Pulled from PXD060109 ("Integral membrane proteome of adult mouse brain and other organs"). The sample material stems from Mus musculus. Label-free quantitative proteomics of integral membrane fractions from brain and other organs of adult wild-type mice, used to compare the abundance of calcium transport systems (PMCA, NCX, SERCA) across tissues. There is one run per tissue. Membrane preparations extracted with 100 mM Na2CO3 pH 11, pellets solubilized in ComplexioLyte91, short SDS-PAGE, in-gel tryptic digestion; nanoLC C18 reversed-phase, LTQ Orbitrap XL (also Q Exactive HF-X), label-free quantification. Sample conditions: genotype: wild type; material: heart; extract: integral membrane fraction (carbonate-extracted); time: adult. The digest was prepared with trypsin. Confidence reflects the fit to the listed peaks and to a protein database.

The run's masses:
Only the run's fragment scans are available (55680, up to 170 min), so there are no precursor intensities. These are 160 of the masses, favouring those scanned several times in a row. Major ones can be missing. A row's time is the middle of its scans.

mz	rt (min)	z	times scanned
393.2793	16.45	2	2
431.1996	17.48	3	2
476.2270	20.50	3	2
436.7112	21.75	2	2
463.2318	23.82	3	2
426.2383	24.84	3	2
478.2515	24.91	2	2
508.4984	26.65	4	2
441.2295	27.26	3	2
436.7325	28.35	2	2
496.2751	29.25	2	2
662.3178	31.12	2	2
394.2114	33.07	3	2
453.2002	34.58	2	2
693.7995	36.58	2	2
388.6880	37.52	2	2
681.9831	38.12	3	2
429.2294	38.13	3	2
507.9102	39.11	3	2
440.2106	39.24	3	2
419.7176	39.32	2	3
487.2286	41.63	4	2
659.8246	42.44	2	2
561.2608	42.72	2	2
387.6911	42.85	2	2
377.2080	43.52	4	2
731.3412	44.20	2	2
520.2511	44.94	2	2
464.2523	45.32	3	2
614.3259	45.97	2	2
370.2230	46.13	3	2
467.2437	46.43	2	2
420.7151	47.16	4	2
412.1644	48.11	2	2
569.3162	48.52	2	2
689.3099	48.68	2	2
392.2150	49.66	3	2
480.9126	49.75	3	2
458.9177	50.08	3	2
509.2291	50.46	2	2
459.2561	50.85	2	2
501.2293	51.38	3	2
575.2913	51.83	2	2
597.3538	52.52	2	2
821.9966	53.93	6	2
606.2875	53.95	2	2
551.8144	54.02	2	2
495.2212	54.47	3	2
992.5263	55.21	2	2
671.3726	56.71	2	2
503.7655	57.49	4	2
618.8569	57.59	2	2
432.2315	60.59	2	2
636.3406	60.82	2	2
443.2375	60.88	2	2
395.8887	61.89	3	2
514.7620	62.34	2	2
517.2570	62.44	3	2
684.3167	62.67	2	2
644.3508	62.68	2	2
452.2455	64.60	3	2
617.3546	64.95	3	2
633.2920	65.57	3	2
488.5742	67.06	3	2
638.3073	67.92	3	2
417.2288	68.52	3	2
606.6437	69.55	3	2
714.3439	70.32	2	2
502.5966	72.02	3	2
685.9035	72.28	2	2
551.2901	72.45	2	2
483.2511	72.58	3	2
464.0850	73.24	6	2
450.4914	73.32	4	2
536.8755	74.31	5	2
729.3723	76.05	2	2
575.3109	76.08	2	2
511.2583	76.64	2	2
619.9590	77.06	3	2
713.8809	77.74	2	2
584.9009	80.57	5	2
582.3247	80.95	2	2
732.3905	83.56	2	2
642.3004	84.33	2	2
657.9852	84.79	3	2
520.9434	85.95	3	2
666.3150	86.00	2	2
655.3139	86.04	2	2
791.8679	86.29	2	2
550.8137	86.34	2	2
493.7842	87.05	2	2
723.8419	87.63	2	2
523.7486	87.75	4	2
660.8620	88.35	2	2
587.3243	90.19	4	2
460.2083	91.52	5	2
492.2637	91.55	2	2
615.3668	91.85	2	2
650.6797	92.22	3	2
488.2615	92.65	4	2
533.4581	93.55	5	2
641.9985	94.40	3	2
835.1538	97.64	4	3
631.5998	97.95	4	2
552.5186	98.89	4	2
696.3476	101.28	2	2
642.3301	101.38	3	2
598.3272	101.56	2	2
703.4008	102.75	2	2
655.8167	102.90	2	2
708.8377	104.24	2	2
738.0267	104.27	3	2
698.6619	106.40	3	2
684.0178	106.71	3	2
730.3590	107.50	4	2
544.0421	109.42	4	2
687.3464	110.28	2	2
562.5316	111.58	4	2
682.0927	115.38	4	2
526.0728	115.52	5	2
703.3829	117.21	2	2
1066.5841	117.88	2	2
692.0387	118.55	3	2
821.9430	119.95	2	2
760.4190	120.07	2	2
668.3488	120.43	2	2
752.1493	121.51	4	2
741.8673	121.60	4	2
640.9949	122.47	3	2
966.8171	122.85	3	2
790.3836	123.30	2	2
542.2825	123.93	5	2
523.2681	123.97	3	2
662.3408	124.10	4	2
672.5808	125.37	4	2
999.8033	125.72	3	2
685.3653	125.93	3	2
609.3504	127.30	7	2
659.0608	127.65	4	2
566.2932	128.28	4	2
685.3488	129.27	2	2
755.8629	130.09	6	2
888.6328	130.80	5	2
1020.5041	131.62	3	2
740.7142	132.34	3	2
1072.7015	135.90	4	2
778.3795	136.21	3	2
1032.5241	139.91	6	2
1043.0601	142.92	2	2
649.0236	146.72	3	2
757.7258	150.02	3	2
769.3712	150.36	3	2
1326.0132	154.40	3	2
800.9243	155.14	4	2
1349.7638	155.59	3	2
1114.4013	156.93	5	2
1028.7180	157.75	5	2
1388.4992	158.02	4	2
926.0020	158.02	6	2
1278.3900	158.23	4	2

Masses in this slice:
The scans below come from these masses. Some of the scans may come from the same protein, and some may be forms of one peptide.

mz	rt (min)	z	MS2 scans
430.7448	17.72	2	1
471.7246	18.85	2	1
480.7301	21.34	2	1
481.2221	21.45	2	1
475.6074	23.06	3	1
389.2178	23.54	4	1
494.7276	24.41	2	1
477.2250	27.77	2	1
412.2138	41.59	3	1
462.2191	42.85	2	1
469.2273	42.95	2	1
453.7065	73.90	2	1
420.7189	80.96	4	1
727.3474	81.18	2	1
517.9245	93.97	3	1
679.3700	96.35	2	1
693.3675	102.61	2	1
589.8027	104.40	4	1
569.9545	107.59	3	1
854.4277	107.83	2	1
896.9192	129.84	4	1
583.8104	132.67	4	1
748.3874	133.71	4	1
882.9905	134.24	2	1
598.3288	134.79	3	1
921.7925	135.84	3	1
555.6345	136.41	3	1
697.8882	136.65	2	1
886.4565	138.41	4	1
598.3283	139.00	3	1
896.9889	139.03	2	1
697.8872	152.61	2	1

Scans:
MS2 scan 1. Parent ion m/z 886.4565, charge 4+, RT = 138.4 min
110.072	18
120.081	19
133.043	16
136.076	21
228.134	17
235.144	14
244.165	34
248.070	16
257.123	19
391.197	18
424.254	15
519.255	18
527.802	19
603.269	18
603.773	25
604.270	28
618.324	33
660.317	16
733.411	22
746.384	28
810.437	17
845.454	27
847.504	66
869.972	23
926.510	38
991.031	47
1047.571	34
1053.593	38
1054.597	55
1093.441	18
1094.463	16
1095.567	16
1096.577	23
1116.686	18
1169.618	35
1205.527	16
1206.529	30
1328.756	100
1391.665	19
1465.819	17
What it could be:
1) YVQQVQVSC[Carbamidomethyl]LDELEIC[Carbamidomethyl]IHPDGVIPTLTFLR (90%)
From: NADH dehydrogenase [ubiquinone] iron-sulfur protein 3, mitochondrial (Ndufs3, Q9DCT2)
Labelled peaks:
| m/z | ion |
|---|---|
| 1328.756 | y12 |
| 847.504 | y7 |
| 991.031 | y17++ |
| 926.510 | y16++ |
| 1169.618 | y20++ |
| 1047.571 | y18++ |
| 618.324 | b5 |
| 746.384 | b6 |
| 845.454 | b7 |
| 869.972 | y15++ |
| 733.411 | y13++ |
| 136.076 | imm. Y |
| 120.081 | imm. F |
| 257.123 | internal QQ |
| 110.072 | imm. H |
| 391.197 | b3 |
| 1116.686 | y10 |
| 519.255 | b4 |
| 228.134 | internal VQ |
| 1465.819 | y13 |
| 248.070 | internal SC[Carbamidomethyl] |
| 133.043 | imm. C(cam) |
| 424.254 | y7++ |
| 235.144 | a2 |

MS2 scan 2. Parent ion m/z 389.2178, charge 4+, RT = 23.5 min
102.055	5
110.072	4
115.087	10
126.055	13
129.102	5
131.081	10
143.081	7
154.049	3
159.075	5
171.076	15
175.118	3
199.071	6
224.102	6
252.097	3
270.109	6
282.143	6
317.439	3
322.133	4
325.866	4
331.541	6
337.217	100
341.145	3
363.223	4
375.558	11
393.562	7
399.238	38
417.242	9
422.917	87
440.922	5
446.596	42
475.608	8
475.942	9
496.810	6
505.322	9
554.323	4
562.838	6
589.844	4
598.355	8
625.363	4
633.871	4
What it could be:
1) ESAAADKRPTVRPR (99%)
From: NADH dehydrogenase [ubiquinone] iron-sulfur protein 3, mitochondrial (Ndufs3, Q9DCT2)
Labelled peaks:
| m/z | ion |
|---|---|
| 337.217 | y8+++ |
| 422.917 | y11+++ |
| 446.596 | y12+++ |
| 399.238 | y10+++ |
| 375.558 | y9+++ |
| 131.081 | internal SA-CO |
| 115.087 | internal AA-CO |
| 505.322 | y8++ |
| 475.942 | y13+++ isotope |
| 475.608 | y13+++ |
| 598.355 | y10++ |
| 143.081 | internal AA |
| 199.071 | b2-H2O |
| 562.838 | y9++ |
| 496.810 | y8-NH3++ |
| 270.109 | b3-H2O |
| 102.055 | a1 |
| 159.075 | internal SA |
| 633.871 | y11++ |
| 554.323 | y9-NH3++ |
| 625.363 | y11-NH3++ |
| 589.844 | y10-NH3++ |
| 363.223 | y6++ |
| 175.118 | y1 |
| 341.145 | b4-H2O |
| 317.439 | y11++++ |

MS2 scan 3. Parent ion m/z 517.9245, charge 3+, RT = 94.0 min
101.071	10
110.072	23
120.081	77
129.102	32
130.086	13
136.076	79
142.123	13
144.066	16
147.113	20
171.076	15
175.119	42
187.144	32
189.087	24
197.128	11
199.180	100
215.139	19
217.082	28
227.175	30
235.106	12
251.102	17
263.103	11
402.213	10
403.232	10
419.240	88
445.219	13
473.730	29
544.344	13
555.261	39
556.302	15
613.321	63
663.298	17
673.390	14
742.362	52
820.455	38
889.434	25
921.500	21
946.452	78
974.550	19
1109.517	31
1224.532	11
What it could be:
1) ILTDYGFEGHPFR (99%)
From: NADH dehydrogenase [ubiquinone] iron-sulfur protein 3, mitochondrial (Ndufs3, Q9DCT2)
Labelled peaks:
| m/z | ion |
|---|---|
| 199.180 | a2 |
| 419.240 | y3 |
| 136.076 | imm. Y |
| 946.452 | y8 |
| 120.081 | imm. F |
| 613.321 | y5 |
| 742.362 | y6 |
| 175.119 | y1 |
| 555.261 | y9++ |
| 187.144 | internal LT-CO |
| 1109.517 | y9 |
| 227.175 | b2 |
| 473.730 | y8++ |
| 217.082 | internal TD |
| 889.434 | y7 |
| 189.087 | internal TD-CO |
| 110.072 | imm. H |
| 215.139 | internal LT |
| 663.298 | y11++ |
| 556.302 | y4 |
| 445.219 | y7++ |
| 197.128 | internal LT-H2O |
| 1224.532 | y10 |
| 402.213 | y3-NH3 |

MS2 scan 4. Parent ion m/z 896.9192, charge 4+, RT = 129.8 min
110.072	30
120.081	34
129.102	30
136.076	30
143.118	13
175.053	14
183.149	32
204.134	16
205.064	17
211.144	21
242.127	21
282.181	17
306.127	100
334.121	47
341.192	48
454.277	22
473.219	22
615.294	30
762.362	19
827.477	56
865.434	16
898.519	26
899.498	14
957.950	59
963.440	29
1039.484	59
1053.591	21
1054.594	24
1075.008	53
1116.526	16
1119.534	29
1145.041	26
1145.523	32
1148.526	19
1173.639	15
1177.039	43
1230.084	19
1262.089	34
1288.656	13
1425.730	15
What it could be:
1) M[Oxidation]WPLAFGSGVGLGM[Oxidation]AYSNC[Carbamidomethyl]QHDFQAPYLLHGK (99%)
From: MICOS complex subunit Mic10 (Micos10, Q7TNS2)
Labelled peaks:
| m/z | ion |
|---|---|
| 306.127 | a2 |
| 957.950 | y16++ |
| 1039.484 | y17++ |
| 827.477 | y7 |
| 1075.008 | y18++ |
| 341.192 | y3 |
| 334.121 | b2 |
| 1177.039 | y20++ |
| 1262.089 | y22++ |
| 120.081 | imm. F |
| 183.149 | internal PL-CO |
| 110.072 | imm. H |
| 129.102 | y1-H2O |
| 136.076 | imm. Y |
| 615.294 | b5 |
| 1119.534 | b11 |
| 963.440 | b9 |
| 898.519 | y8 |
| 454.277 | y4 |
| 211.144 | internal PL |
| 1148.526 | y19++ |
| 1230.084 | y22-CH4SO++ |
| 762.362 | b6 |
| 205.064 | internal GM[Oxidation] |
| 282.181 | internal PLA |
| 1116.526 | y19-CH4SO++ |
| 204.134 | y2 |
| 1425.730 | y12 |
| 1173.639 | y10 |
| 1288.656 | y11 |

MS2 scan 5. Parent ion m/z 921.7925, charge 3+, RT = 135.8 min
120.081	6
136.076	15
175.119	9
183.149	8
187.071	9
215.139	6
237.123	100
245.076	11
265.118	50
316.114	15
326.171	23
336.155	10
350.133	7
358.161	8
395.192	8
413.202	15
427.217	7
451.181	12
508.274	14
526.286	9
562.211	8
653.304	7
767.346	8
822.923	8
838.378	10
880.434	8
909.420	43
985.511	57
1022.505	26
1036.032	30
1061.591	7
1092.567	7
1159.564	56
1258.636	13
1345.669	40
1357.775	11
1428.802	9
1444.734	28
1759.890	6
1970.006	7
What it could be:
1) TYADELTPIDSIVSVHIAANWYER (99%)
From: NADH dehydrogenase [ubiquinone] iron-sulfur protein 3, mitochondrial (Ndufs3, Q9DCT2)
Labelled peaks:
| m/z | ion |
|---|---|
| 237.123 | a2 |
| 985.511 | y17++ |
| 1159.564 | y9 |
| 265.118 | b2 |
| 909.420 | y7 |
| 1345.669 | y11 |
| 1036.032 | y18++ |
| 1444.734 | y12 |
| 1022.505 | y8 |
| 326.171 | internal PID |
| 136.076 | imm. Y |
| 413.202 | internal PIDS |
| 316.114 | internal ADE |
| 1258.636 | y10 |
| 451.181 | b4 |
| 245.076 | internal DE |
| 336.155 | b3 |
| 838.378 | y6 |
| 175.119 | y1 |
| 187.071 | internal AD |
| 526.286 | internal PIDSI |
| 358.161 | internal DEL |
| 562.211 | b5-H2O |
| 767.346 | y5 |
| 880.434 | y15++ |
| 822.923 | y14++ |
| 350.133 | internal YAD |
| 1092.567 | y19++ |
| 653.304 | y4 |
| 427.217 | internal TPID |
| 1970.006 | y17 |
| 215.139 | internal LT |
| 1759.890 | y15 |

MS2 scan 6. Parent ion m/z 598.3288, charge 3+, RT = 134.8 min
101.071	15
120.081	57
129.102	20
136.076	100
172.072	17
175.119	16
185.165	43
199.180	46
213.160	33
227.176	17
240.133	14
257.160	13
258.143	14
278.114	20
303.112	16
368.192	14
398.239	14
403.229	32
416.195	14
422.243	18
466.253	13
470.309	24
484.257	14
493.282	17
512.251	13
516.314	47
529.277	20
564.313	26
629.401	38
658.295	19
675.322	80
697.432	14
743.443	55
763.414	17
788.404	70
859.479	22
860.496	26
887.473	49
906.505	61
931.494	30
What it could be:
1) QNRFEIVYNLLS[Formyl]LR (90%)
From: NADH dehydrogenase [ubiquinone] iron-sulfur protein 3, mitochondrial (Ndufs3, Q9DCT2)
Labelled peaks:
| m/z | ion |
|---|---|
| 136.076 | imm. Y |
| 675.322 | b5 |
| 788.404 | b6 |
| 906.505 | y7 |
| 120.081 | imm. F |
| 743.443 | y6 |
| 887.473 | b7 |
| 516.314 | y4 |
| 199.180 | internal LL-CO |
| 185.165 | internal IV-CO |
| 629.401 | y5 |
| 213.160 | internal IV |
| 403.229 | y3 |
| 859.479 | a7 |
| 278.114 | internal YN |
| 658.295 | b5-NH3 |
| 227.176 | internal LL |
| 175.119 | y1 |
| 101.071 | a1 |

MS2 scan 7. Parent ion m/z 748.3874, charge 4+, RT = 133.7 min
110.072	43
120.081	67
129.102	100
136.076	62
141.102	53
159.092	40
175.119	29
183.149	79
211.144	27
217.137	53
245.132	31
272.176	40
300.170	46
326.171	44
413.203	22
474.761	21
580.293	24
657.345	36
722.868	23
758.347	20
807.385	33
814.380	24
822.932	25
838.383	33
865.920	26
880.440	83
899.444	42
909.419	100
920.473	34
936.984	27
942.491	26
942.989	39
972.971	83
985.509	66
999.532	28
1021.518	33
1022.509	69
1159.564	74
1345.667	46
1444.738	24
Against scan 5, this peptide measures about 227.16 Da heavier. The peaks in common include that scan's y7, y8, y9, y11, y12, y14++, y15++ and y17++.
What it could be:
1) VKTYADELTPIDSIVSVHIAANWYER (99%)
From: NADH dehydrogenase [ubiquinone] iron-sulfur protein 3, mitochondrial (Ndufs3, Q9DCT2)
Labelled peaks:
| m/z | ion |
|---|---|
| 909.419 | y7 |
| 880.440 | y15++ |
| 1159.564 | y9 |
| 1022.509 | y8 |
| 985.509 | y17++ |
| 136.076 | imm. Y |
| 1345.667 | y11 |
| 326.171 | internal PID |
| 110.072 | imm. H |
| 159.092 | imm. W |
| 657.345 | y17+++ |
| 920.473 | b8 |
| 807.385 | b7 |
| 838.383 | y6 |
| 1021.518 | b9 |
| 175.119 | y1 |
| 211.144 | b2-NH3 |
| 936.984 | y16++ |
| 822.932 | y14++ |
| 580.293 | y9++ |
| 1444.738 | y12 |
| 722.868 | y12++ |
| 413.203 | internal PIDS |

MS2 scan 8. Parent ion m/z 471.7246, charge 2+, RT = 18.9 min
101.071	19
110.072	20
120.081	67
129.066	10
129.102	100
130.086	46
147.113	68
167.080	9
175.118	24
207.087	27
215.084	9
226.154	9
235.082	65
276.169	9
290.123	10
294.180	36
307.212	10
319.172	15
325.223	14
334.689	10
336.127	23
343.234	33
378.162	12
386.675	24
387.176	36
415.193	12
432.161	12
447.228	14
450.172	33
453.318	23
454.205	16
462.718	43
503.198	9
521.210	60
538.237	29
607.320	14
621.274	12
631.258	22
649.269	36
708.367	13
What it could be:
1) D[Dehydrated]HTNAQFK (90%)
From: NADH dehydrogenase [ubiquinone] iron-sulfur protein 3, mitochondrial (Ndufs3, Q9DCT2)
Labelled peaks:
| m/z | ion |
|---|---|
| 129.102 | y1-H2O |
| 147.113 | y1 |
| 120.081 | imm. F |
| 235.082 | b2 |
| 521.210 | b5 |
| 130.086 | y1-NH3 |
| 462.718 | precursor-H2O++ |
| 294.180 | y2 |
| 649.269 | b6 |
| 450.172 | b4 |
| 207.087 | a2 |
| 336.127 | b3 |
| 631.258 | b6-H2O |
| 110.072 | imm. H |
| 101.071 | imm. Q |
| 607.320 | y5 |
| 708.367 | y6 |
| 432.161 | b4-H2O |
| 415.193 | internal TNAQ |
| 621.274 | a6 |
| 503.198 | b5-H2O |
| 276.169 | y2-H2O |

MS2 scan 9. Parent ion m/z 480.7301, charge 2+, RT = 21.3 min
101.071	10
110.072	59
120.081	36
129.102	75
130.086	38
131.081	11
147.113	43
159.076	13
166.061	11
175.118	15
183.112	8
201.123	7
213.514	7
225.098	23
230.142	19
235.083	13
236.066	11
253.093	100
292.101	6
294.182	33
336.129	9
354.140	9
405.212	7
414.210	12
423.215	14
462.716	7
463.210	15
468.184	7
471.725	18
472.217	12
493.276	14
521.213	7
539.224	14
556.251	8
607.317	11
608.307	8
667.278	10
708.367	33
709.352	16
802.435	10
Relative to scan 8, the neutral mass is about 18.01 Da heavier. The peaks in common include that scan's y1, y2, y5 and y6. Moved by the same mass: scan 8's b2 to 253.093, b3 to 354.140, b4 to 468.184, b5 to 539.224, b6 to 667.278.
What it could be:
1) DHTNAQFK (99%)
From: NADH dehydrogenase [ubiquinone] iron-sulfur protein 3, mitochondrial (Ndufs3, Q9DCT2)
Labelled peaks:
| m/z | ion |
|---|---|
| 253.093 | b2 |
| 129.102 | y1-H2O |
| 110.072 | imm. H |
| 147.113 | y1 |
| 130.086 | y1-NH3 |
| 120.081 | imm. F |
| 294.182 | y2 |
| 708.367 | y6 |
| 225.098 | a2 |
| 471.725 | precursor-H2O++ |
| 423.215 | y7++ |
| 493.276 | y4 |
| 539.224 | b5 |
| 235.083 | b2-H2O |
| 414.210 | y7-H2O++ |
| 472.217 | precursor-NH3++ |
| 607.317 | y5 |
| 667.278 | b6 |
| 101.071 | imm. Q |
| 336.129 | b3-H2O |
| 354.140 | b3 |
| 521.213 | b5-H2O |
| 468.184 | b4 |
| 405.212 | y3-NH3 |

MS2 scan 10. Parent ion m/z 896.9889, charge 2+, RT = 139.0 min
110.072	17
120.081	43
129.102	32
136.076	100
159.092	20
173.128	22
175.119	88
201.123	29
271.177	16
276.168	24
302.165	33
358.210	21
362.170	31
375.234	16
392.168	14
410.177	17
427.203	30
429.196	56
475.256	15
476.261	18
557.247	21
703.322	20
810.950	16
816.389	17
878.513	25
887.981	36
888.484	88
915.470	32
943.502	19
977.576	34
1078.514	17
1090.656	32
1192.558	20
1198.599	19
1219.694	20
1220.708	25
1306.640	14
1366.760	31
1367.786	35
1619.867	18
What it could be:
1) [Formyl]-QNRFEIVYNLLSLR (85%)
From: NADH dehydrogenase [ubiquinone] iron-sulfur protein 3, mitochondrial (Ndufs3, Q9DCT2)
Labelled peaks:
| m/z | ion |
|---|---|
| 136.076 | imm. Y |
| 888.484 | precursor-NH3++ |
| 175.119 | y1 |
| 120.081 | imm. F |
| 887.981 | precursor-H2O++ |
| 977.576 | y8 |
| 915.470 | b7 |
| 1090.656 | y9 |
| 1366.760 | y11 |
| 427.203 | b3 |
| 201.123 | internal LS |
| 878.513 | y7 |
| 173.128 | internal LS-CO |
| 557.247 | b4-NH3 |
| 358.210 | y3-NH3 |
| 1219.694 | y10 |
| 703.322 | b5 |
| 1192.558 | b9 |
| 1619.867 | y13-NH3 |
| 410.177 | b3-NH3 |
| 816.389 | b6 |
| 1078.514 | b8 |
| 271.177 | y2-NH3 |
| 375.234 | y3 |

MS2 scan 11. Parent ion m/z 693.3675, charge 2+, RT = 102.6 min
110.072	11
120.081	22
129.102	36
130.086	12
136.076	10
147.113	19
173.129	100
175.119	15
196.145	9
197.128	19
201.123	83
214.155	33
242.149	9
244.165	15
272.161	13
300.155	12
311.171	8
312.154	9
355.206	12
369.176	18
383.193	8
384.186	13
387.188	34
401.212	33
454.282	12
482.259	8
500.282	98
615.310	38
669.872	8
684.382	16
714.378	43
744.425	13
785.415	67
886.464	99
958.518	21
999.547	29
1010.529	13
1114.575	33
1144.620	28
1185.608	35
What it could be:
1) SLADLTAVDVPT[Formyl]R (90%)
From: NADH dehydrogenase [ubiquinone] iron-sulfur protein 3, mitochondrial (Ndufs3, Q9DCT2)
Labelled peaks:
| m/z | ion |
|---|---|
| 173.129 | a2 |
| 500.282 | y4 |
| 201.123 | b2 |
| 785.415 | y7 |
| 714.378 | y6 |
| 615.310 | y5 |
| 1185.608 | y11 |
| 387.188 | b4 |
| 401.212 | y3 |
| 1114.575 | y10 |
| 999.547 | y9 |
| 197.128 | internal VP |
| 369.176 | b4-H2O |
| 175.119 | y1 |
| 244.165 | a3 |
| 384.186 | y3-NH3 |
| 272.161 | b3 |
| 300.155 | internal LAD |
| 312.154 | internal DVP |
| 482.259 | b5-H2O |

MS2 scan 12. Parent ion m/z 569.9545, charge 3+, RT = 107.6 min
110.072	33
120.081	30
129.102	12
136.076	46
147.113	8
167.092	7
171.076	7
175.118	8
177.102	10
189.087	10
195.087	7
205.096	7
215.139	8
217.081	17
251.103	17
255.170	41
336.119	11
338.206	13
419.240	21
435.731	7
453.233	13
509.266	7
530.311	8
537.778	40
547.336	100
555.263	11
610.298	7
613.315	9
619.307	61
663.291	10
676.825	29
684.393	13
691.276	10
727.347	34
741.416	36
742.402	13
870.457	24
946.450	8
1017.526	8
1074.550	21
What it could be:
1) [Formyl]-ILTDYGFEGHPFRK (85%)
From: NADH dehydrogenase [ubiquinone] iron-sulfur protein 3, mitochondrial (Ndufs3, Q9DCT2)
Labelled peaks:
| m/z | ion |
|---|---|
| 547.336 | y4 |
| 619.307 | y10++ |
| 136.076 | imm. Y |
| 255.170 | b2 |
| 537.778 | y9++ |
| 741.416 | y6 |
| 727.347 | y12++ |
| 110.072 | imm. H |
| 120.081 | imm. F |
| 676.825 | y11++ |
| 870.457 | y7 |
| 1074.550 | y9 |
| 217.081 | internal TD |
| 684.393 | y5 |
| 453.233 | b4-H2O |
| 338.206 | b3-H2O |
| 129.102 | y1-H2O |
| 336.119 | internal DYG |
| 177.102 | internal GF-CO |
| 189.087 | internal TD-CO |
| 1017.526 | y8 |
| 530.311 | y4-NH3 |
| 215.139 | internal LT |
| 147.113 | y1 |
| 610.298 | y10-H2O++ |
| 195.087 | internal GH |
| 509.266 | y8++ |
| 205.096 | internal GF |
| 167.092 | internal GH-CO |
| 435.731 | y7++ |

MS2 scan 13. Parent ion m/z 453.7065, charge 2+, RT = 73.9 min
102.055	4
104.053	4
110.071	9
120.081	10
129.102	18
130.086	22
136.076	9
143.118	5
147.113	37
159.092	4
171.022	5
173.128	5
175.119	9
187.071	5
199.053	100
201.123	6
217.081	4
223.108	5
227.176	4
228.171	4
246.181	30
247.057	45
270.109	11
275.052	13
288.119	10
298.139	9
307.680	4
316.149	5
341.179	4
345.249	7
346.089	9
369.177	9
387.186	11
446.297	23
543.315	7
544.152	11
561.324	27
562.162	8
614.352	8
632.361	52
What it could be:
1) C[Pyro-carbamidomethyl]MADTVVK (75%)
From: MICOS complex subunit Mic10 (Micos10, Q7TNS2), if the peptide is right
Labelled peaks:
| m/z | ion |
|---|---|
| 632.361 | y6 |
| 247.057 | a2 |
| 147.113 | y1 |
| 246.181 | y2 |
| 561.324 | y5 |
| 446.297 | y4 |
| 130.086 | y1-NH3 |
| 129.102 | y1-H2O |
| 275.052 | b2 |
| 544.152 | b5-H2O |
| 270.109 | internal ADT-H2O |
| 387.186 | internal ADTV |
| 288.119 | internal ADT |
| 298.139 | internal DTV-H2O |
| 346.089 | b3 |
| 562.162 | b5 |
| 614.352 | y6-H2O |
| 345.249 | y3 |
| 543.315 | y5-H2O |
| 201.123 | internal TV |
| 187.071 | internal AD |
| 316.149 | internal DTV |
| 173.128 | internal TV-CO |
| 228.171 | y2-H2O |
| 104.053 | imm. M |
| 217.081 | internal DT |
| 307.680 | y6-H2O++ |

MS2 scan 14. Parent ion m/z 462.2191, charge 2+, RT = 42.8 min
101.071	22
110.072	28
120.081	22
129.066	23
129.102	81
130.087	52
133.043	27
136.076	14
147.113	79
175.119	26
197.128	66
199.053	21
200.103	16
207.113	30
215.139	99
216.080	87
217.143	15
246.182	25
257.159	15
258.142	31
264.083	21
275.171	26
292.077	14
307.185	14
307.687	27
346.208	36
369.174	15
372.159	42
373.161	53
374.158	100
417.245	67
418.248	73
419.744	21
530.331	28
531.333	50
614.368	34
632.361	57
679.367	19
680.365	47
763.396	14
What it could be:
1) C[Carbamidomethyl]MADTVVK (98%)
From: MICOS complex subunit Mic10 (Micos10, Q7TNS2)
Labelled peaks:
| m/z | ion |
|---|---|
| 215.139 | y4-NH3++ |
| 129.102 | y1-H2O |
| 147.113 | y1 |
| 632.361 | y6 |
| 130.087 | y1-NH3 |
| 133.043 | a1 |
| 246.182 | y2 |
| 264.083 | a2 |
| 763.396 | y7 |
| 292.077 | b2 |

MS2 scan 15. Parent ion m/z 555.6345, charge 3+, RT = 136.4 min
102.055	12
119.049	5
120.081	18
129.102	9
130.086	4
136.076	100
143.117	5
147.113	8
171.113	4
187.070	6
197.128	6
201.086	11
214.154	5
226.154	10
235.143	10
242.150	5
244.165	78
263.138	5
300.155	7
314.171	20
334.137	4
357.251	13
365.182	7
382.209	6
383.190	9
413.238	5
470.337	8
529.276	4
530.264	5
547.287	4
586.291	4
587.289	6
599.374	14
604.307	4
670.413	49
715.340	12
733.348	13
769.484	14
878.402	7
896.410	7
What it could be:
1) QLSAFGEYVAEILPK (99%)
From: NADH dehydrogenase [ubiquinone] iron-sulfur protein 3, mitochondrial (Ndufs3, Q9DCT2)
Labelled peaks:
| m/z | ion |
|---|---|
| 136.076 | imm. Y |
| 244.165 | y2 |
| 670.413 | y6 |
| 314.171 | internal AEI |
| 120.081 | imm. F |
| 599.374 | y5 |
| 769.484 | y7 |
| 357.251 | y3 |
| 733.348 | b7 |
| 715.340 | b7-H2O |
| 102.055 | imm. E |
| 201.086 | internal AE |
| 226.154 | y2-H2O |
| 235.143 | internal YV-CO |
| 129.102 | y1-H2O |
| 383.190 | b4-NH3 |
| 470.337 | y4 |
| 147.113 | y1 |
| 878.402 | b8-H2O |
| 896.410 | b8 |
| 300.155 | internal VAE |
| 187.070 | internal GE |
| 382.209 | b4-H2O |
| 587.289 | b6-NH3 |
| 214.154 | a2 |
| 413.238 | internal VAEI |
| 530.264 | b5-NH3 |
| 263.138 | internal YV |
| 242.150 | b2 |
| 143.117 | internal VA-CO |
| 547.287 | b5 |
| 586.291 | b6-H2O |
| 130.086 | y1-NH3 |
| 529.276 | b5-H2O |
| 604.307 | b6 |
| 171.113 | internal VA |
| 334.137 | internal FGE |

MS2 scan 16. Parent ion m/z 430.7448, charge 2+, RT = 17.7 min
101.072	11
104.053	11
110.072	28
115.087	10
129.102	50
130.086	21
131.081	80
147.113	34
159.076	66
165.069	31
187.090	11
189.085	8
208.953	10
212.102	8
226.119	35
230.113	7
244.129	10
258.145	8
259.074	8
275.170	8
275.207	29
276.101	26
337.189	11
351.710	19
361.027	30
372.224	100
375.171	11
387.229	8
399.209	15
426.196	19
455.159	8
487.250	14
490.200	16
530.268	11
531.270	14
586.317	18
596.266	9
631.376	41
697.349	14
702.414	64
What it could be:
1) SAAGALDKK (99%)
From: Volume-regulated anion channel subunit LRRC8C (Lrrc8c, Q8R502)
Labelled peaks:
| m/z | ion |
|---|---|
| 372.224 | y3-H2O |
| 131.081 | a2 |
| 159.076 | b2 |
| 702.414 | y7 |
| 129.102 | y1-H2O |
| 631.376 | y6 |
| 147.113 | y1 |
| 275.207 | y2 |
| 130.086 | y1-NH3 |
| 351.710 | y7++ |
| 697.349 | b8-NH3 |
| 244.129 | internal DK |
| 212.102 | b3-H2O |
| 387.229 | y8++ |
| 230.113 | b3 |

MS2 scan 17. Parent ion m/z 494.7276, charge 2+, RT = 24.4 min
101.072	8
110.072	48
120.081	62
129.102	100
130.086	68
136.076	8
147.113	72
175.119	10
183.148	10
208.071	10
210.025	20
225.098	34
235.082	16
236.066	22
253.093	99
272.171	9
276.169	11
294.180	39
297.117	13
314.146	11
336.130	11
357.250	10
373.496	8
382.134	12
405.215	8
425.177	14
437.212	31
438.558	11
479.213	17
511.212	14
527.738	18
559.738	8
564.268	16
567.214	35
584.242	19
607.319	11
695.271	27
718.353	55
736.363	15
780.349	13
Against scan 9, this peptide measures about 28.00 Da heavier. The peaks in common include that scan's b2, y1, y2 and y5. Moved by the same mass, divided by the ion's charge: scan 9's b3 to 382.134, b5 to 567.214, b6 to 695.271, y6 to 736.363, y7++ to 437.212.
What it could be:
1) DHT[Formyl]NAQFK (90%)
From: NADH dehydrogenase [ubiquinone] iron-sulfur protein 3, mitochondrial (Ndufs3, Q9DCT2)
Labelled peaks:
| m/z | ion |
|---|---|
| 129.102 | y1-H2O |
| 253.093 | b2 |
| 147.113 | y1 |
| 130.086 | y1-NH3 |
| 120.081 | imm. F |
| 718.353 | y6-H2O |
| 110.072 | imm. H |
| 294.180 | y2 |
| 567.214 | b5 |
| 225.098 | a2 |
| 437.212 | y7++ |
| 695.271 | b6 |
| 235.082 | b2-H2O |
| 736.363 | y6 |
| 382.134 | b3 |
| 314.146 | internal NAQ |
| 607.319 | y5 |
| 276.169 | y2-H2O |
| 101.072 | imm. Q |
| 405.215 | y3-NH3 |

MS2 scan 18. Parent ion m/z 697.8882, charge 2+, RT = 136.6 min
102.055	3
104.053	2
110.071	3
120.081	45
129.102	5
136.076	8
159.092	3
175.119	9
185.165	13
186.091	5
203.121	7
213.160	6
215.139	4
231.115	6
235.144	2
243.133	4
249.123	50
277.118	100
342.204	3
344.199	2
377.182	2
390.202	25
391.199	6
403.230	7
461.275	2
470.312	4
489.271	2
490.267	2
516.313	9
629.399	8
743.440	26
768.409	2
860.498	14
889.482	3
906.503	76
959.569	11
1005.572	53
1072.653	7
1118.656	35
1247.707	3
Compared with scan 6, this peptide measures about 398.20 Da lighter. Shared peaks include scan 6's y1, y3, y4, y5, y6 and y7. Moved by the same mass: scan 6's b5 to 277.118 (b2 here), b6 to 390.202 (b3 here), b7 to 489.271 (b4 here).
What it could be:
1) FEIVYNLLS[Formyl]LR (90%)
From: NADH dehydrogenase [ubiquinone] iron-sulfur protein 3, mitochondrial (Ndufs3, Q9DCT2)
Labelled peaks:
| m/z | ion |
|---|---|
| 277.118 | b2 |
| 906.503 | y7 |
| 1005.572 | y8 |
| 249.123 | a2 |
| 120.081 | imm. F |
| 1118.656 | y9 |
| 743.440 | y6 |
| 390.202 | b3 |
| 185.165 | internal IV-CO |
| 516.313 | y4 |
| 175.119 | y1 |
| 629.399 | y5 |
| 136.076 | imm. Y |
| 403.230 | y3 |
| 213.160 | internal IV |
| 391.199 | internal YNL |
| 215.139 | internal EI-CO |
| 243.133 | internal EI |
| 102.055 | imm. E |
| 889.482 | y7-NH3 |
| 1247.707 | y10 |
| 342.204 | internal EIV |
| 489.271 | b4 |
| 377.182 | internal VYN |
| 461.275 | a4 |
| 490.267 | internal IVYN |

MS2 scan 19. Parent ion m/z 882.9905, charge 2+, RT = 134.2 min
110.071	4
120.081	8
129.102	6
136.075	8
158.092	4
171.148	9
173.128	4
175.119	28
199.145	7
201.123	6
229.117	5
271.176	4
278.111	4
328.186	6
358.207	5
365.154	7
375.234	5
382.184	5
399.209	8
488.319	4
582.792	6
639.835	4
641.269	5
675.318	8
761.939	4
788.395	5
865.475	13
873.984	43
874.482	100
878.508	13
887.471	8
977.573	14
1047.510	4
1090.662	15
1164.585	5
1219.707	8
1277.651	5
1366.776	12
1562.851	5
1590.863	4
Relative to scan 10, this peptide measures about 28.00 Da lighter. Shared peaks include scan 10's y1, y3, y7, y8, y9, y10 and y11. Moved by the same mass: scan 10's b3 to 399.209, b5 to 675.318, b7 to 887.471, b9 to 1164.585.
What it could be:
1) QNRFEIVYNLLSLR (99%)
From: NADH dehydrogenase [ubiquinone] iron-sulfur protein 3, mitochondrial (Ndufs3, Q9DCT2)
Labelled peaks:
| m/z | ion |
|---|---|
| 874.482 | precursor-NH3++ |
| 873.984 | precursor-H2O++ |
| 175.119 | y1 |
| 1090.662 | y9 |
| 977.573 | y8 |
| 878.508 | y7 |
| 1366.776 | y11 |
| 1219.707 | y10 |
| 675.318 | b5 |
| 399.209 | b3 |
| 887.471 | b7 |
| 120.081 | imm. F |
| 136.075 | imm. Y |
| 582.792 | b9++ |
| 201.123 | internal LS |
| 1164.585 | b9 |
| 1277.651 | b10 |
| 358.207 | y3-NH3 |
| 382.184 | b3-NH3 |
| 375.234 | y3 |
| 158.092 | y1-NH3 |
| 173.128 | internal LS-CO |
| 271.176 | y2-NH3 |
| 488.319 | y4 |
| 1590.863 | b13 |
| 278.111 | internal YN |
| 761.939 | y12++ |

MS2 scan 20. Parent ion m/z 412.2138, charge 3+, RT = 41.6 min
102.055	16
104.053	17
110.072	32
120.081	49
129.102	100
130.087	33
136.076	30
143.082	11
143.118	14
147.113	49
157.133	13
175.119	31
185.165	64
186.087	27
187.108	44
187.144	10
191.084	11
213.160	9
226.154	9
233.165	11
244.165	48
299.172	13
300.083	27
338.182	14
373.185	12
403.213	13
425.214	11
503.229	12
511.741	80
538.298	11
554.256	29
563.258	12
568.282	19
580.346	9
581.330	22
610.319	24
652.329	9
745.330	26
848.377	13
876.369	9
What it could be: unknown

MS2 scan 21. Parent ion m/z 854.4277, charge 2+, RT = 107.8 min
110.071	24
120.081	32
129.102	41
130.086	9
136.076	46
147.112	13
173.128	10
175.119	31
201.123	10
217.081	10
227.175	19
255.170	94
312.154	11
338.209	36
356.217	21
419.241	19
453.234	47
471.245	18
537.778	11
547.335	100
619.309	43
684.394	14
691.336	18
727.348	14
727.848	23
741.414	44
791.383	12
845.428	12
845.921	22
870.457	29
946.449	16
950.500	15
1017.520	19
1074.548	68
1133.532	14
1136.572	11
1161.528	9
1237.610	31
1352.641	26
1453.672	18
The same neutral mass as scan 12, in a different charge state and at about the same time. Recurring here: that scan's y5, y6, y7, y8, y9, y9++, y10++ and y12++.
What it could be:
1) [Formyl]-ILTDYGFEGHPFRK (90%)
From: NADH dehydrogenase [ubiquinone] iron-sulfur protein 3, mitochondrial (Ndufs3, Q9DCT2)
Labelled peaks:
| m/z | ion |
|---|---|
| 547.335 | y4 |
| 255.170 | b2 |
| 1074.548 | y9 |
| 453.234 | b4-H2O |
| 136.076 | imm. Y |
| 741.414 | y6 |
| 619.309 | y10++ |
| 129.102 | y1-H2O |
| 338.209 | b3-H2O |
| 120.081 | imm. F |
| 1237.610 | y10 |
| 870.457 | y7 |
| 1352.641 | y11 |
| 110.071 | imm. H |
| 727.848 | y12++ isotope |
| 845.921 | precursor-NH3++ |
| 356.217 | b3 |
| 227.175 | a2 |
| 1017.520 | y8 |
| 691.336 | b6 |
| 471.245 | b4 |
| 727.348 | y12++ |
| 684.394 | y5 |
| 1133.532 | a10 |
| 147.112 | y1 |
| 845.428 | precursor-H2O++ |
| 537.778 | y9++ |
| 217.081 | internal TD |
| 130.086 | y1-NH3 |
| 1161.528 | b10 |

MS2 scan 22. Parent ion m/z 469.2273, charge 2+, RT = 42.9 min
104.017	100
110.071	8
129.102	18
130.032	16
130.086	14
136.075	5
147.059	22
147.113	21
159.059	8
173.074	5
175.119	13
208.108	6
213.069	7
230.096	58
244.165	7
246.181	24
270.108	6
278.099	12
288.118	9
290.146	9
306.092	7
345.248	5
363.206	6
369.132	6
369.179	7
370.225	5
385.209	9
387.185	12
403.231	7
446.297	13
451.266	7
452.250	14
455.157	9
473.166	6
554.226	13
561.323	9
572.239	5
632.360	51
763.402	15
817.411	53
Against scan 14, this peptide measures about 14.02 Da heavier. Shared peaks include scan 14's y1, y2, y6 and y7. Moved by the same mass: that scan's b2 to 306.092.
What it could be:
1) C[Propionamide]MADTVVK (90%)
From: MICOS complex subunit Mic10 (Micos10, Q7TNS2)
Labelled peaks:
| m/z | ion |
|---|---|
| 632.360 | y6 |
| 246.181 | y2 |
| 147.059 | a1 |
| 147.113 | y1 |
| 129.102 | y1-H2O |
| 763.402 | y7 |
| 130.086 | y1-NH3 |
| 446.297 | y4 |
| 278.099 | a2 |
| 387.185 | internal ADTV |
| 288.118 | internal ADT |
| 561.323 | y5 |
| 306.092 | b2 |
| 270.108 | internal ADT-H2O |
| 345.248 | y3 |

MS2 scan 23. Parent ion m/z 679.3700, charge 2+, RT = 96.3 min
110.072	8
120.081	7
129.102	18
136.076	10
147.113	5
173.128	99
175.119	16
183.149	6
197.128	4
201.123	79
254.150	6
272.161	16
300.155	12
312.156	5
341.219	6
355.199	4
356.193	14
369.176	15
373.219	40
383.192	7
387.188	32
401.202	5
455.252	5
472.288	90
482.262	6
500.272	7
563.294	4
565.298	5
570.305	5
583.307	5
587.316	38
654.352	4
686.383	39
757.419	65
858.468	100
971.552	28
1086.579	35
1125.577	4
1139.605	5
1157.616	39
Relative to scan 11, the neutral mass is about 27.99 Da lighter. Shared peaks include scan 11's b2, b3, b4 and y1. Moved by the same mass: scan 11's y3 to 373.219, y4 to 472.288, y5 to 587.316, y6 to 686.383, y7 to 757.419.
What it could be:
1) SLADLTAVDVPTR (99%)
From: NADH dehydrogenase [ubiquinone] iron-sulfur protein 3, mitochondrial (Ndufs3, Q9DCT2)
Labelled peaks:
| m/z | ion |
|---|---|
| 858.468 | y8 |
| 173.128 | a2 |
| 472.288 | y4 |
| 201.123 | b2 |
| 757.419 | y7 |
| 373.219 | y3 |
| 1157.616 | y11 |
| 686.383 | y6 |
| 587.316 | y5 |
| 1086.579 | y10 |
| 387.188 | b4 |
| 971.552 | y9 |
| 175.119 | y1 |
| 272.161 | b3 |
| 369.176 | b4-H2O |
| 356.193 | y3-NH3 |
| 300.155 | internal LAD |
| 500.272 | b5 |
| 482.262 | b5-H2O |
| 254.150 | b3-H2O |
| 401.202 | internal ADLT |
| 583.307 | b6-H2O |
| 570.305 | y11-H2O++ |
| 312.156 | internal DVP |
| 1139.605 | y11-H2O |
| 197.128 | internal VP |
| 654.352 | b7-H2O |

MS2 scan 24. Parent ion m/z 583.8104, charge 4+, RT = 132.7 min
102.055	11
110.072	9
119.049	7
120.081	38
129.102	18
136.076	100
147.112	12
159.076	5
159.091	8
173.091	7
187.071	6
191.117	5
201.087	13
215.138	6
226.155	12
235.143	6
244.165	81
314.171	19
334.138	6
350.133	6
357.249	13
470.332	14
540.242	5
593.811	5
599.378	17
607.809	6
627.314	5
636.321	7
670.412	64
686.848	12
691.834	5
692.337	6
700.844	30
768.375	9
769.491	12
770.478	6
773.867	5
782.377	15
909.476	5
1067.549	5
Relative to scan 15, the neutral mass is about 667.33 Da heavier. Recurring here: that scan's y1, y2, y3, y4, y5, y6 and y7. Shifted by that mass: that scan's b2 to 909.476 (b8 here).
What it could be:
1) SDVTHKQLSAFGEYVAEILPK (99%)
From: NADH dehydrogenase [ubiquinone] iron-sulfur protein 3, mitochondrial (Ndufs3, Q9DCT2)
Labelled peaks:
| m/z | ion |
|---|---|
| 136.076 | imm. Y |
| 244.165 | y2 |
| 670.412 | y6 |
| 120.081 | imm. F |
| 700.844 | b13++ |
| 314.171 | internal AEI |
| 129.102 | y1-H2O |
| 599.378 | y5 |
| 782.377 | b14++ |
| 470.332 | y4 |
| 201.087 | internal AE |
| 357.249 | y3 |
| 147.112 | y1 |
| 226.155 | y2-H2O |
| 769.491 | y7 |
| 102.055 | imm. E |
| 110.072 | imm. H |
| 173.091 | internal AE-CO |
| 636.321 | b12++ |
| 334.138 | internal FGE |
| 692.337 | b13-NH3++ |
| 187.071 | internal GE |
| 607.809 | b11++ |
| 350.133 | internal GEY |
| 691.834 | b13-H2O++ |
| 1067.549 | b10 |
| 627.314 | b12-H2O++ |
| 909.476 | b8 |
| 159.076 | internal SA |
| 540.242 | b5 |
| 773.867 | b14-NH3++ |

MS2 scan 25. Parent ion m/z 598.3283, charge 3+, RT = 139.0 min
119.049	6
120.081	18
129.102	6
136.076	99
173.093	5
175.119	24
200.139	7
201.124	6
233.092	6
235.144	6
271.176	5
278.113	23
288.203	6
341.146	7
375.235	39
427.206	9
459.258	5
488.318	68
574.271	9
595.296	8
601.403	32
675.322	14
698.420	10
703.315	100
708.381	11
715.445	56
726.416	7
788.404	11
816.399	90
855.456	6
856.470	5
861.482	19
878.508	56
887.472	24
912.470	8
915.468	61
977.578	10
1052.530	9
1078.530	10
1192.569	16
The same neutral mass as scan 10, in a different charge state and at about the same time. Shared peaks include scan 10's b6, b7, b8, b9, y1, y3, y7 and y8.
What it could be:
1) [Formyl]-QNRFEIVYNLLSLR (90%)
From: NADH dehydrogenase [ubiquinone] iron-sulfur protein 3, mitochondrial (Ndufs3, Q9DCT2)
Labelled peaks:
| m/z | ion |
|---|---|
| 703.315 | b5 |
| 136.076 | imm. Y |
| 816.399 | b6 |
| 488.318 | y4 |
| 915.468 | b7 |
| 878.508 | y7 |
| 715.445 | y6 |
| 375.235 | y3 |
| 601.403 | y5 |
| 887.472 | a7 |
| 175.119 | y1 |
| 278.113 | internal YN |
| 861.482 | y7-NH3 |
| 120.081 | imm. F |
| 1192.569 | b9 |
| 675.322 | a5 |
| 788.404 | a6 |
| 977.578 | y8 |
| 1078.530 | b8 |
| 698.420 | y6-NH3 |
| 574.271 | b4 |
| 427.206 | b3 |
| 288.203 | y2 |
| 201.124 | internal LS |
| 271.176 | y2-NH3 |

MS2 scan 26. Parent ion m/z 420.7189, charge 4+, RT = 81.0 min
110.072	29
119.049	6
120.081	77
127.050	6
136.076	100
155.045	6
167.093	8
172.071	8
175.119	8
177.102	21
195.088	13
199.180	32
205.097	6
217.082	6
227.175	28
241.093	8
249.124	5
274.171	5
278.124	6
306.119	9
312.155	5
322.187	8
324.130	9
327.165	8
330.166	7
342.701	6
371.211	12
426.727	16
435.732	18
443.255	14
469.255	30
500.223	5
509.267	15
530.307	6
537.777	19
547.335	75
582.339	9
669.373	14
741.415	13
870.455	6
Against scan 21, the neutral mass is about 27.99 Da lighter. Shared peaks include scan 21's y4, y6, y7 and y9++. Moved by the same mass: that scan's b2 to 227.175.
What it could be:
1) ILTDYGFEGHPFRK (99%)
From: NADH dehydrogenase [ubiquinone] iron-sulfur protein 3, mitochondrial (Ndufs3, Q9DCT2)
Labelled peaks:
| m/z | ion |
|---|---|
| 136.076 | imm. Y |
| 120.081 | imm. F |
| 547.335 | y4 |
| 199.180 | a2 |
| 110.072 | imm. H |
| 227.175 | b2 |
| 177.102 | internal GF-CO |
| 537.777 | y9++ |
| 435.732 | y7++ |
| 426.727 | y7-H2O++ |
| 509.267 | y8++ |
| 195.088 | internal GH |
| 741.415 | y6 |
| 371.211 | y6++ |
| 306.119 | internal EGH-H2O |
| 324.130 | internal EGH |
| 167.093 | internal GH-CO |
| 330.166 | internal LTD |
| 530.307 | y4-NH3 |
| 342.701 | y5++ |
| 870.455 | y7 |
| 217.082 | internal TD |
| 205.097 | internal GF |
| 274.171 | y4++ |
| 312.155 | internal LTD-H2O |

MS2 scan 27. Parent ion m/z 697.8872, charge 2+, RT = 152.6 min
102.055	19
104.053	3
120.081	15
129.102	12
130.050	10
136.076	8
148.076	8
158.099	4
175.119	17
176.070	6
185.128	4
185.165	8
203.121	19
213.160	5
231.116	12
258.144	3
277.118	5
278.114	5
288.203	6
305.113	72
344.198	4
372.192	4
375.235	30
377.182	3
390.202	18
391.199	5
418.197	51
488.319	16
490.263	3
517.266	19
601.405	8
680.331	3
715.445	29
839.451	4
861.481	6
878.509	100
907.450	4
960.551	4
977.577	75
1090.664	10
Relative to scan 25, this peptide measures about 398.20 Da lighter. Shared peaks include scan 25's y1, y2, y3, y4, y5, y6, y7 and y8. Moved by the same mass: scan 25's b4 to 176.070 (b1 here), b5 to 305.113 (b2 here), b6 to 418.197 (b3 here), b7 to 517.266 (b4 here), b8 to 680.331 (b5 here).
What it could be:
1) [Formyl]-FEIVYNLLSLR (90%)
From: NADH dehydrogenase [ubiquinone] iron-sulfur protein 3, mitochondrial (Ndufs3, Q9DCT2)
Labelled peaks:
| m/z | ion |
|---|---|
| 878.509 | y7 |
| 977.577 | y8 |
| 305.113 | b2 |
| 418.197 | b3 |
| 375.235 | y3 |
| 715.445 | y6 |
| 517.266 | b4 |
| 102.055 | imm. E |
| 390.202 | a3 |
| 175.119 | y1 |
| 488.319 | y4 |
| 120.081 | imm. F |
| 1090.664 | y9 |
| 185.165 | internal IV-CO |
| 148.076 | a1 |
| 136.076 | imm. Y |
| 601.405 | y5 |
| 861.481 | y7-NH3 |
| 288.203 | y2 |
| 176.070 | b1 |
| 278.114 | internal YN |
| 391.199 | internal YNL |
| 277.118 | a2 |
| 213.160 | internal IV |
| 960.551 | y8-NH3 |
| 907.450 | b7 |
| 377.182 | internal VYN |
| 490.263 | internal IVYN |
| 680.331 | b5 |

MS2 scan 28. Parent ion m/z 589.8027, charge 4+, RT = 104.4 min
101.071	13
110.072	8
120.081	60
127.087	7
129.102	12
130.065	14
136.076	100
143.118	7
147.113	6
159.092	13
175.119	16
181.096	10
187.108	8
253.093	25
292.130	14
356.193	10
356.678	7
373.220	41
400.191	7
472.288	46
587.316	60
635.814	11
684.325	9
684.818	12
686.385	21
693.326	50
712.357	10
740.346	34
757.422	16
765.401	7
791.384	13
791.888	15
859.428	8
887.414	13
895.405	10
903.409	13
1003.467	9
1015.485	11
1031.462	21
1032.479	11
What it could be:
1) DHTNAQFK[Carbamidomethyl]SLADLTAVDVPTR (35%)
From: NADH dehydrogenase [ubiquinone] iron-sulfur protein 3, mitochondrial (Ndufs3, Q9DCT2), if the peptide is right
Labelled peaks:
| m/z | ion |
|---|---|
| 587.316 | y5 |
| 120.081 | imm. F |
| 693.326 | b12++ |
| 472.288 | y4 |
| 373.220 | y3 |
| 253.093 | b2 |
| 686.385 | y6 |
| 175.119 | y1 |
| 757.422 | y7 |
| 791.888 | b14-H2O++ isotope |
| 791.384 | b14-H2O++ |
| 101.071 | imm. Q |
| 684.818 | b12-NH3++ |
| 635.814 | b11++ |
| 356.193 | y3-NH3 |
| 684.325 | b12-H2O++ |
| 110.072 | imm. H |

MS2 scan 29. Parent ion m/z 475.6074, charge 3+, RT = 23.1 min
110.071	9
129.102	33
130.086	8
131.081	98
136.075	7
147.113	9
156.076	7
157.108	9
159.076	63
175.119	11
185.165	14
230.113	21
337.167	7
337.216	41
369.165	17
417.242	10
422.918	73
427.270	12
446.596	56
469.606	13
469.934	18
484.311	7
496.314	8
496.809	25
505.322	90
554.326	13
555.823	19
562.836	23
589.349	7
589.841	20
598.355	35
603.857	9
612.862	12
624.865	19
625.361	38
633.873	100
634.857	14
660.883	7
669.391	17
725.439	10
Compared with scan 2, this peptide measures about 129.04 Da lighter. Recurring here: scan 2's y1, y8++, y9++, y10++, y11++, y11+++ and y12+++.
What it could be:
1) SAAADKRPTVRPR (99%)
From: NADH dehydrogenase [ubiquinone] iron-sulfur protein 3, mitochondrial (Ndufs3, Q9DCT2)
Labelled peaks:
| m/z | ion |
|---|---|
| 633.873 | y11++ |
| 131.081 | a2 |
| 505.322 | y8++ |
| 422.918 | y11+++ |
| 159.076 | b2 |
| 446.596 | y12+++ |
| 625.361 | y11-NH3++ |
| 598.355 | y10++ |
| 496.809 | y8-NH3++ |
| 562.836 | y9++ |
| 230.113 | b3 |
| 589.841 | y10-NH3++ |
| 624.865 | y11-H2O++ |
| 469.934 | precursor-NH3+++ |
| 669.391 | y12++ |
| 469.606 | precursor-H2O+++ |
| 554.326 | y9-NH3++ |
| 175.119 | y1 |
| 725.439 | y6 |
| 157.108 | y1-H2O |
| 496.314 | y8-H2O++ |
| 589.349 | y10-H2O++ |
| 660.883 | y12-NH3++ |

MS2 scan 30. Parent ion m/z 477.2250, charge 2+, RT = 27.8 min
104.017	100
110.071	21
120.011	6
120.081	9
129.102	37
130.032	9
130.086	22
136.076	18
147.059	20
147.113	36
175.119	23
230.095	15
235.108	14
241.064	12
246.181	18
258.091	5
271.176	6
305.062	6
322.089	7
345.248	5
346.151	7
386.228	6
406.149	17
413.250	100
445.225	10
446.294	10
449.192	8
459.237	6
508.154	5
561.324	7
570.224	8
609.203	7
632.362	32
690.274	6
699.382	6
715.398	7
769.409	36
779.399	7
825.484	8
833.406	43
Compared with scan 22, the neutral mass is about 16.00 Da heavier. The peaks in common include scan 22's y1, y2, y3, y4, y5 and y6. Moved by the same mass: that scan's b2 to 322.089, y7 to 779.399.
What it could be:
1) C[Propionamide]M[Oxidation]ADTVVK (90%)
From: MICOS complex subunit Mic10 (Micos10, Q7TNS2)
Labelled peaks:
| m/z | ion |
|---|---|
| 129.102 | y1-H2O |
| 147.113 | y1 |
| 632.362 | y6 |
| 130.086 | y1-NH3 |
| 147.059 | a1 |
| 246.181 | y2 |
| 445.225 | precursor-CH4SO++ |
| 446.294 | y4 |
| 322.089 | b2 |
| 715.398 | y7-CH4SO |
| 609.203 | b5 |
| 561.324 | y5 |
| 779.399 | y7 |
| 258.091 | b2-CH4SO |
| 508.154 | b4 |
| 345.248 | y3 |

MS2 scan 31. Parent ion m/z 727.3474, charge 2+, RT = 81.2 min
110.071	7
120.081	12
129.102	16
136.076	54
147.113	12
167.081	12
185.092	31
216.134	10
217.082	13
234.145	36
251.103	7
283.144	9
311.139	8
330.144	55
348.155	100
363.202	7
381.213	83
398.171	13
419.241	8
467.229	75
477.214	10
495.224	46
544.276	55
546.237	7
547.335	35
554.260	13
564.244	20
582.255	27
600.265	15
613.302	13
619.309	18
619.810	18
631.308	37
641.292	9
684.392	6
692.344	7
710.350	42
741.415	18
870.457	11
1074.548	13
Relative to scan 26, the neutral mass is about 226.17 Da lighter. Shared peaks include that scan's y4, y6 and y7.
What it could be:
1) TDYGFEGHPFRK (99%)
From: NADH dehydrogenase [ubiquinone] iron-sulfur protein 3, mitochondrial (Ndufs3, Q9DCT2)
Labelled peaks:
| m/z | ion |
|---|---|
| 136.076 | imm. Y |
| 547.335 | y4 |
| 741.415 | y6 |
| 619.810 | y10++ isotope |
| 619.309 | y10++ |
| 129.102 | y1-H2O |
| 217.082 | b2 |
| 1074.548 | y9 |
| 147.113 | y1 |
| 120.081 | imm. F |
| 870.457 | y7 |
| 110.071 | imm. H |
| 684.392 | y5 |

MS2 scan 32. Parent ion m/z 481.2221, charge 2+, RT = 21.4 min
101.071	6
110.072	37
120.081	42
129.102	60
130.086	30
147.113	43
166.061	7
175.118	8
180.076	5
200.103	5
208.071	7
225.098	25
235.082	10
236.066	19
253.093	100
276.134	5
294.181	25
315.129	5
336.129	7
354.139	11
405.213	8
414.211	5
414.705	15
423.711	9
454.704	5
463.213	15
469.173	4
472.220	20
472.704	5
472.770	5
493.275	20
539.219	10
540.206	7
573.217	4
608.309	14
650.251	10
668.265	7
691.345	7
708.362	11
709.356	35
Relative to scan 9, the neutral mass is about 0.98 Da heavier. Recurring here: that scan's b2, b3, y1, y2 and y4. Shifted by that mass: scan 9's b4 to 469.173, b5 to 540.206, b6 to 668.265, y5 to 608.309, y6 to 709.356.
What it could be:
1) DHTN[Deamidated]AQFK (98%)
From: NADH dehydrogenase [ubiquinone] iron-sulfur protein 3, mitochondrial (Ndufs3, Q9DCT2)
Labelled peaks:
| m/z | ion |
|---|---|
| 253.093 | b2 |
| 129.102 | y1-H2O |
| 147.113 | y1 |
| 120.081 | imm. F |
| 110.072 | imm. H |
| 709.356 | y6 |
| 130.086 | y1-NH3 |
| 225.098 | a2 |
| 294.181 | y2 |
| 472.220 | precursor-H2O++ |
| 493.275 | y4 |
| 414.705 | y7-H2O++ |
| 608.309 | y5 |
| 354.139 | b3 |
| 650.251 | b6-H2O |
| 235.082 | b2-H2O |
| 423.711 | y7++ |
| 405.213 | y3-NH3 |
| 336.129 | b3-H2O |
| 668.265 | b6 |
| 691.345 | y6-H2O |
| 540.206 | b5 |
| 101.071 | imm. Q |
| 315.129 | internal N[Deamidated]AQ |
| 472.704 | precursor-NH3++ |
| 200.103 | internal AQ |
| 276.134 | internal QF |
| 469.173 | b4 |

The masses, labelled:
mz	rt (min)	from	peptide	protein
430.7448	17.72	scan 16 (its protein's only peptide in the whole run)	SAAGALDKK	Lrrc8c (rests on one peptide)
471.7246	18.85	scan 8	D[Dehydrated]HTNAQFK	Ndufs3
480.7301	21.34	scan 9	DHTNAQFK	Ndufs3
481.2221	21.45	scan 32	DHTN[Deamidated]AQFK	Ndufs3
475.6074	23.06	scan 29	SAAADKRPTVRPR	Ndufs3
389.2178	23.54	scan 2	ESAAADKRPTVRPR	Ndufs3
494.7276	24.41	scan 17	DHT[Formyl]NAQFK	Ndufs3
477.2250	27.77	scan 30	C[Propionamide]M[Oxidation]ADTVVK	Micos10
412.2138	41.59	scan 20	unknown	-
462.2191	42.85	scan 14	C[Carbamidomethyl]MADTVVK	Micos10
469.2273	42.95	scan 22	C[Propionamide]MADTVVK	Micos10
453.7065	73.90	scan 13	C[Pyro-carbamidomethyl]MADTVVK (uncertain)	Micos10, if the peptide is right
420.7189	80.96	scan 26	ILTDYGFEGHPFRK	Ndufs3
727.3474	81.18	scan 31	TDYGFEGHPFRK	Ndufs3
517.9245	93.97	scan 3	ILTDYGFEGHPFR	Ndufs3
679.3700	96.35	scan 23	SLADLTAVDVPTR	Ndufs3
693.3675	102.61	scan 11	SLADLTAVDVPT[Formyl]R	Ndufs3
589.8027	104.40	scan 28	DHTNAQFK[Carbamidomethyl]SLADLTAVDVPTR (only a guess)	Ndufs3, if the peptide is right
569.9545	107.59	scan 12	[Formyl]-ILTDYGFEGHPFRK	Ndufs3
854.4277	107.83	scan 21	[Formyl]-ILTDYGFEGHPFRK	Ndufs3
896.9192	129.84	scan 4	M[Oxidation]WPLAFGSGVGLGM[Oxidation]AYSNC[Carbamidomethyl]QHDFQAPYLLHGK	Micos10
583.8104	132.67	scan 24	SDVTHKQLSAFGEYVAEILPK	Ndufs3
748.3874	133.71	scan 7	VKTYADELTPIDSIVSVHIAANWYER	Ndufs3
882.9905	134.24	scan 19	QNRFEIVYNLLSLR	Ndufs3
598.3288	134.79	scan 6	QNRFEIVYNLLS[Formyl]LR	Ndufs3
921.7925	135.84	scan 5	TYADELTPIDSIVSVHIAANWYER	Ndufs3
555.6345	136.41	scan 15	QLSAFGEYVAEILPK	Ndufs3
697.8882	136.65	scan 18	FEIVYNLLS[Formyl]LR	Ndufs3
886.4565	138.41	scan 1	YVQQVQVSC[Carbamidomethyl]LDELEIC[Carbamidomethyl]IHPDGVIPTLTFLR	Ndufs3
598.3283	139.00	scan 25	[Formyl]-QNRFEIVYNLLSLR	Ndufs3
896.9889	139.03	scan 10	[Formyl]-QNRFEIVYNLLSLR	Ndufs3
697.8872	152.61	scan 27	[Formyl]-FEIVYNLLSLR	Ndufs3

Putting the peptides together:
- Scans 1, 2, 3, 5, 6, 7, 8, 9, 10, 11, 12, 15, 17, 18, 19, 21, 23, 24, 25, 26, 27, 29, 31 and 32: 14 peptides of NADH dehydrogenase [ubiquinone] iron-sulfur protein 3, mitochondrial (Ndufs3, Q9DCT2). These scans cover residues 36-135, 142-167 and 186-199 of its 263 residues. Scan 28 may belong here too.
- Scans 4, 14, 22 and 30: 2 peptides of MICOS complex subunit Mic10 (Micos10, Q7TNS2). These scans cover residues 13-20 and 40-71 of its 76 residues. Scan 13 may belong here too.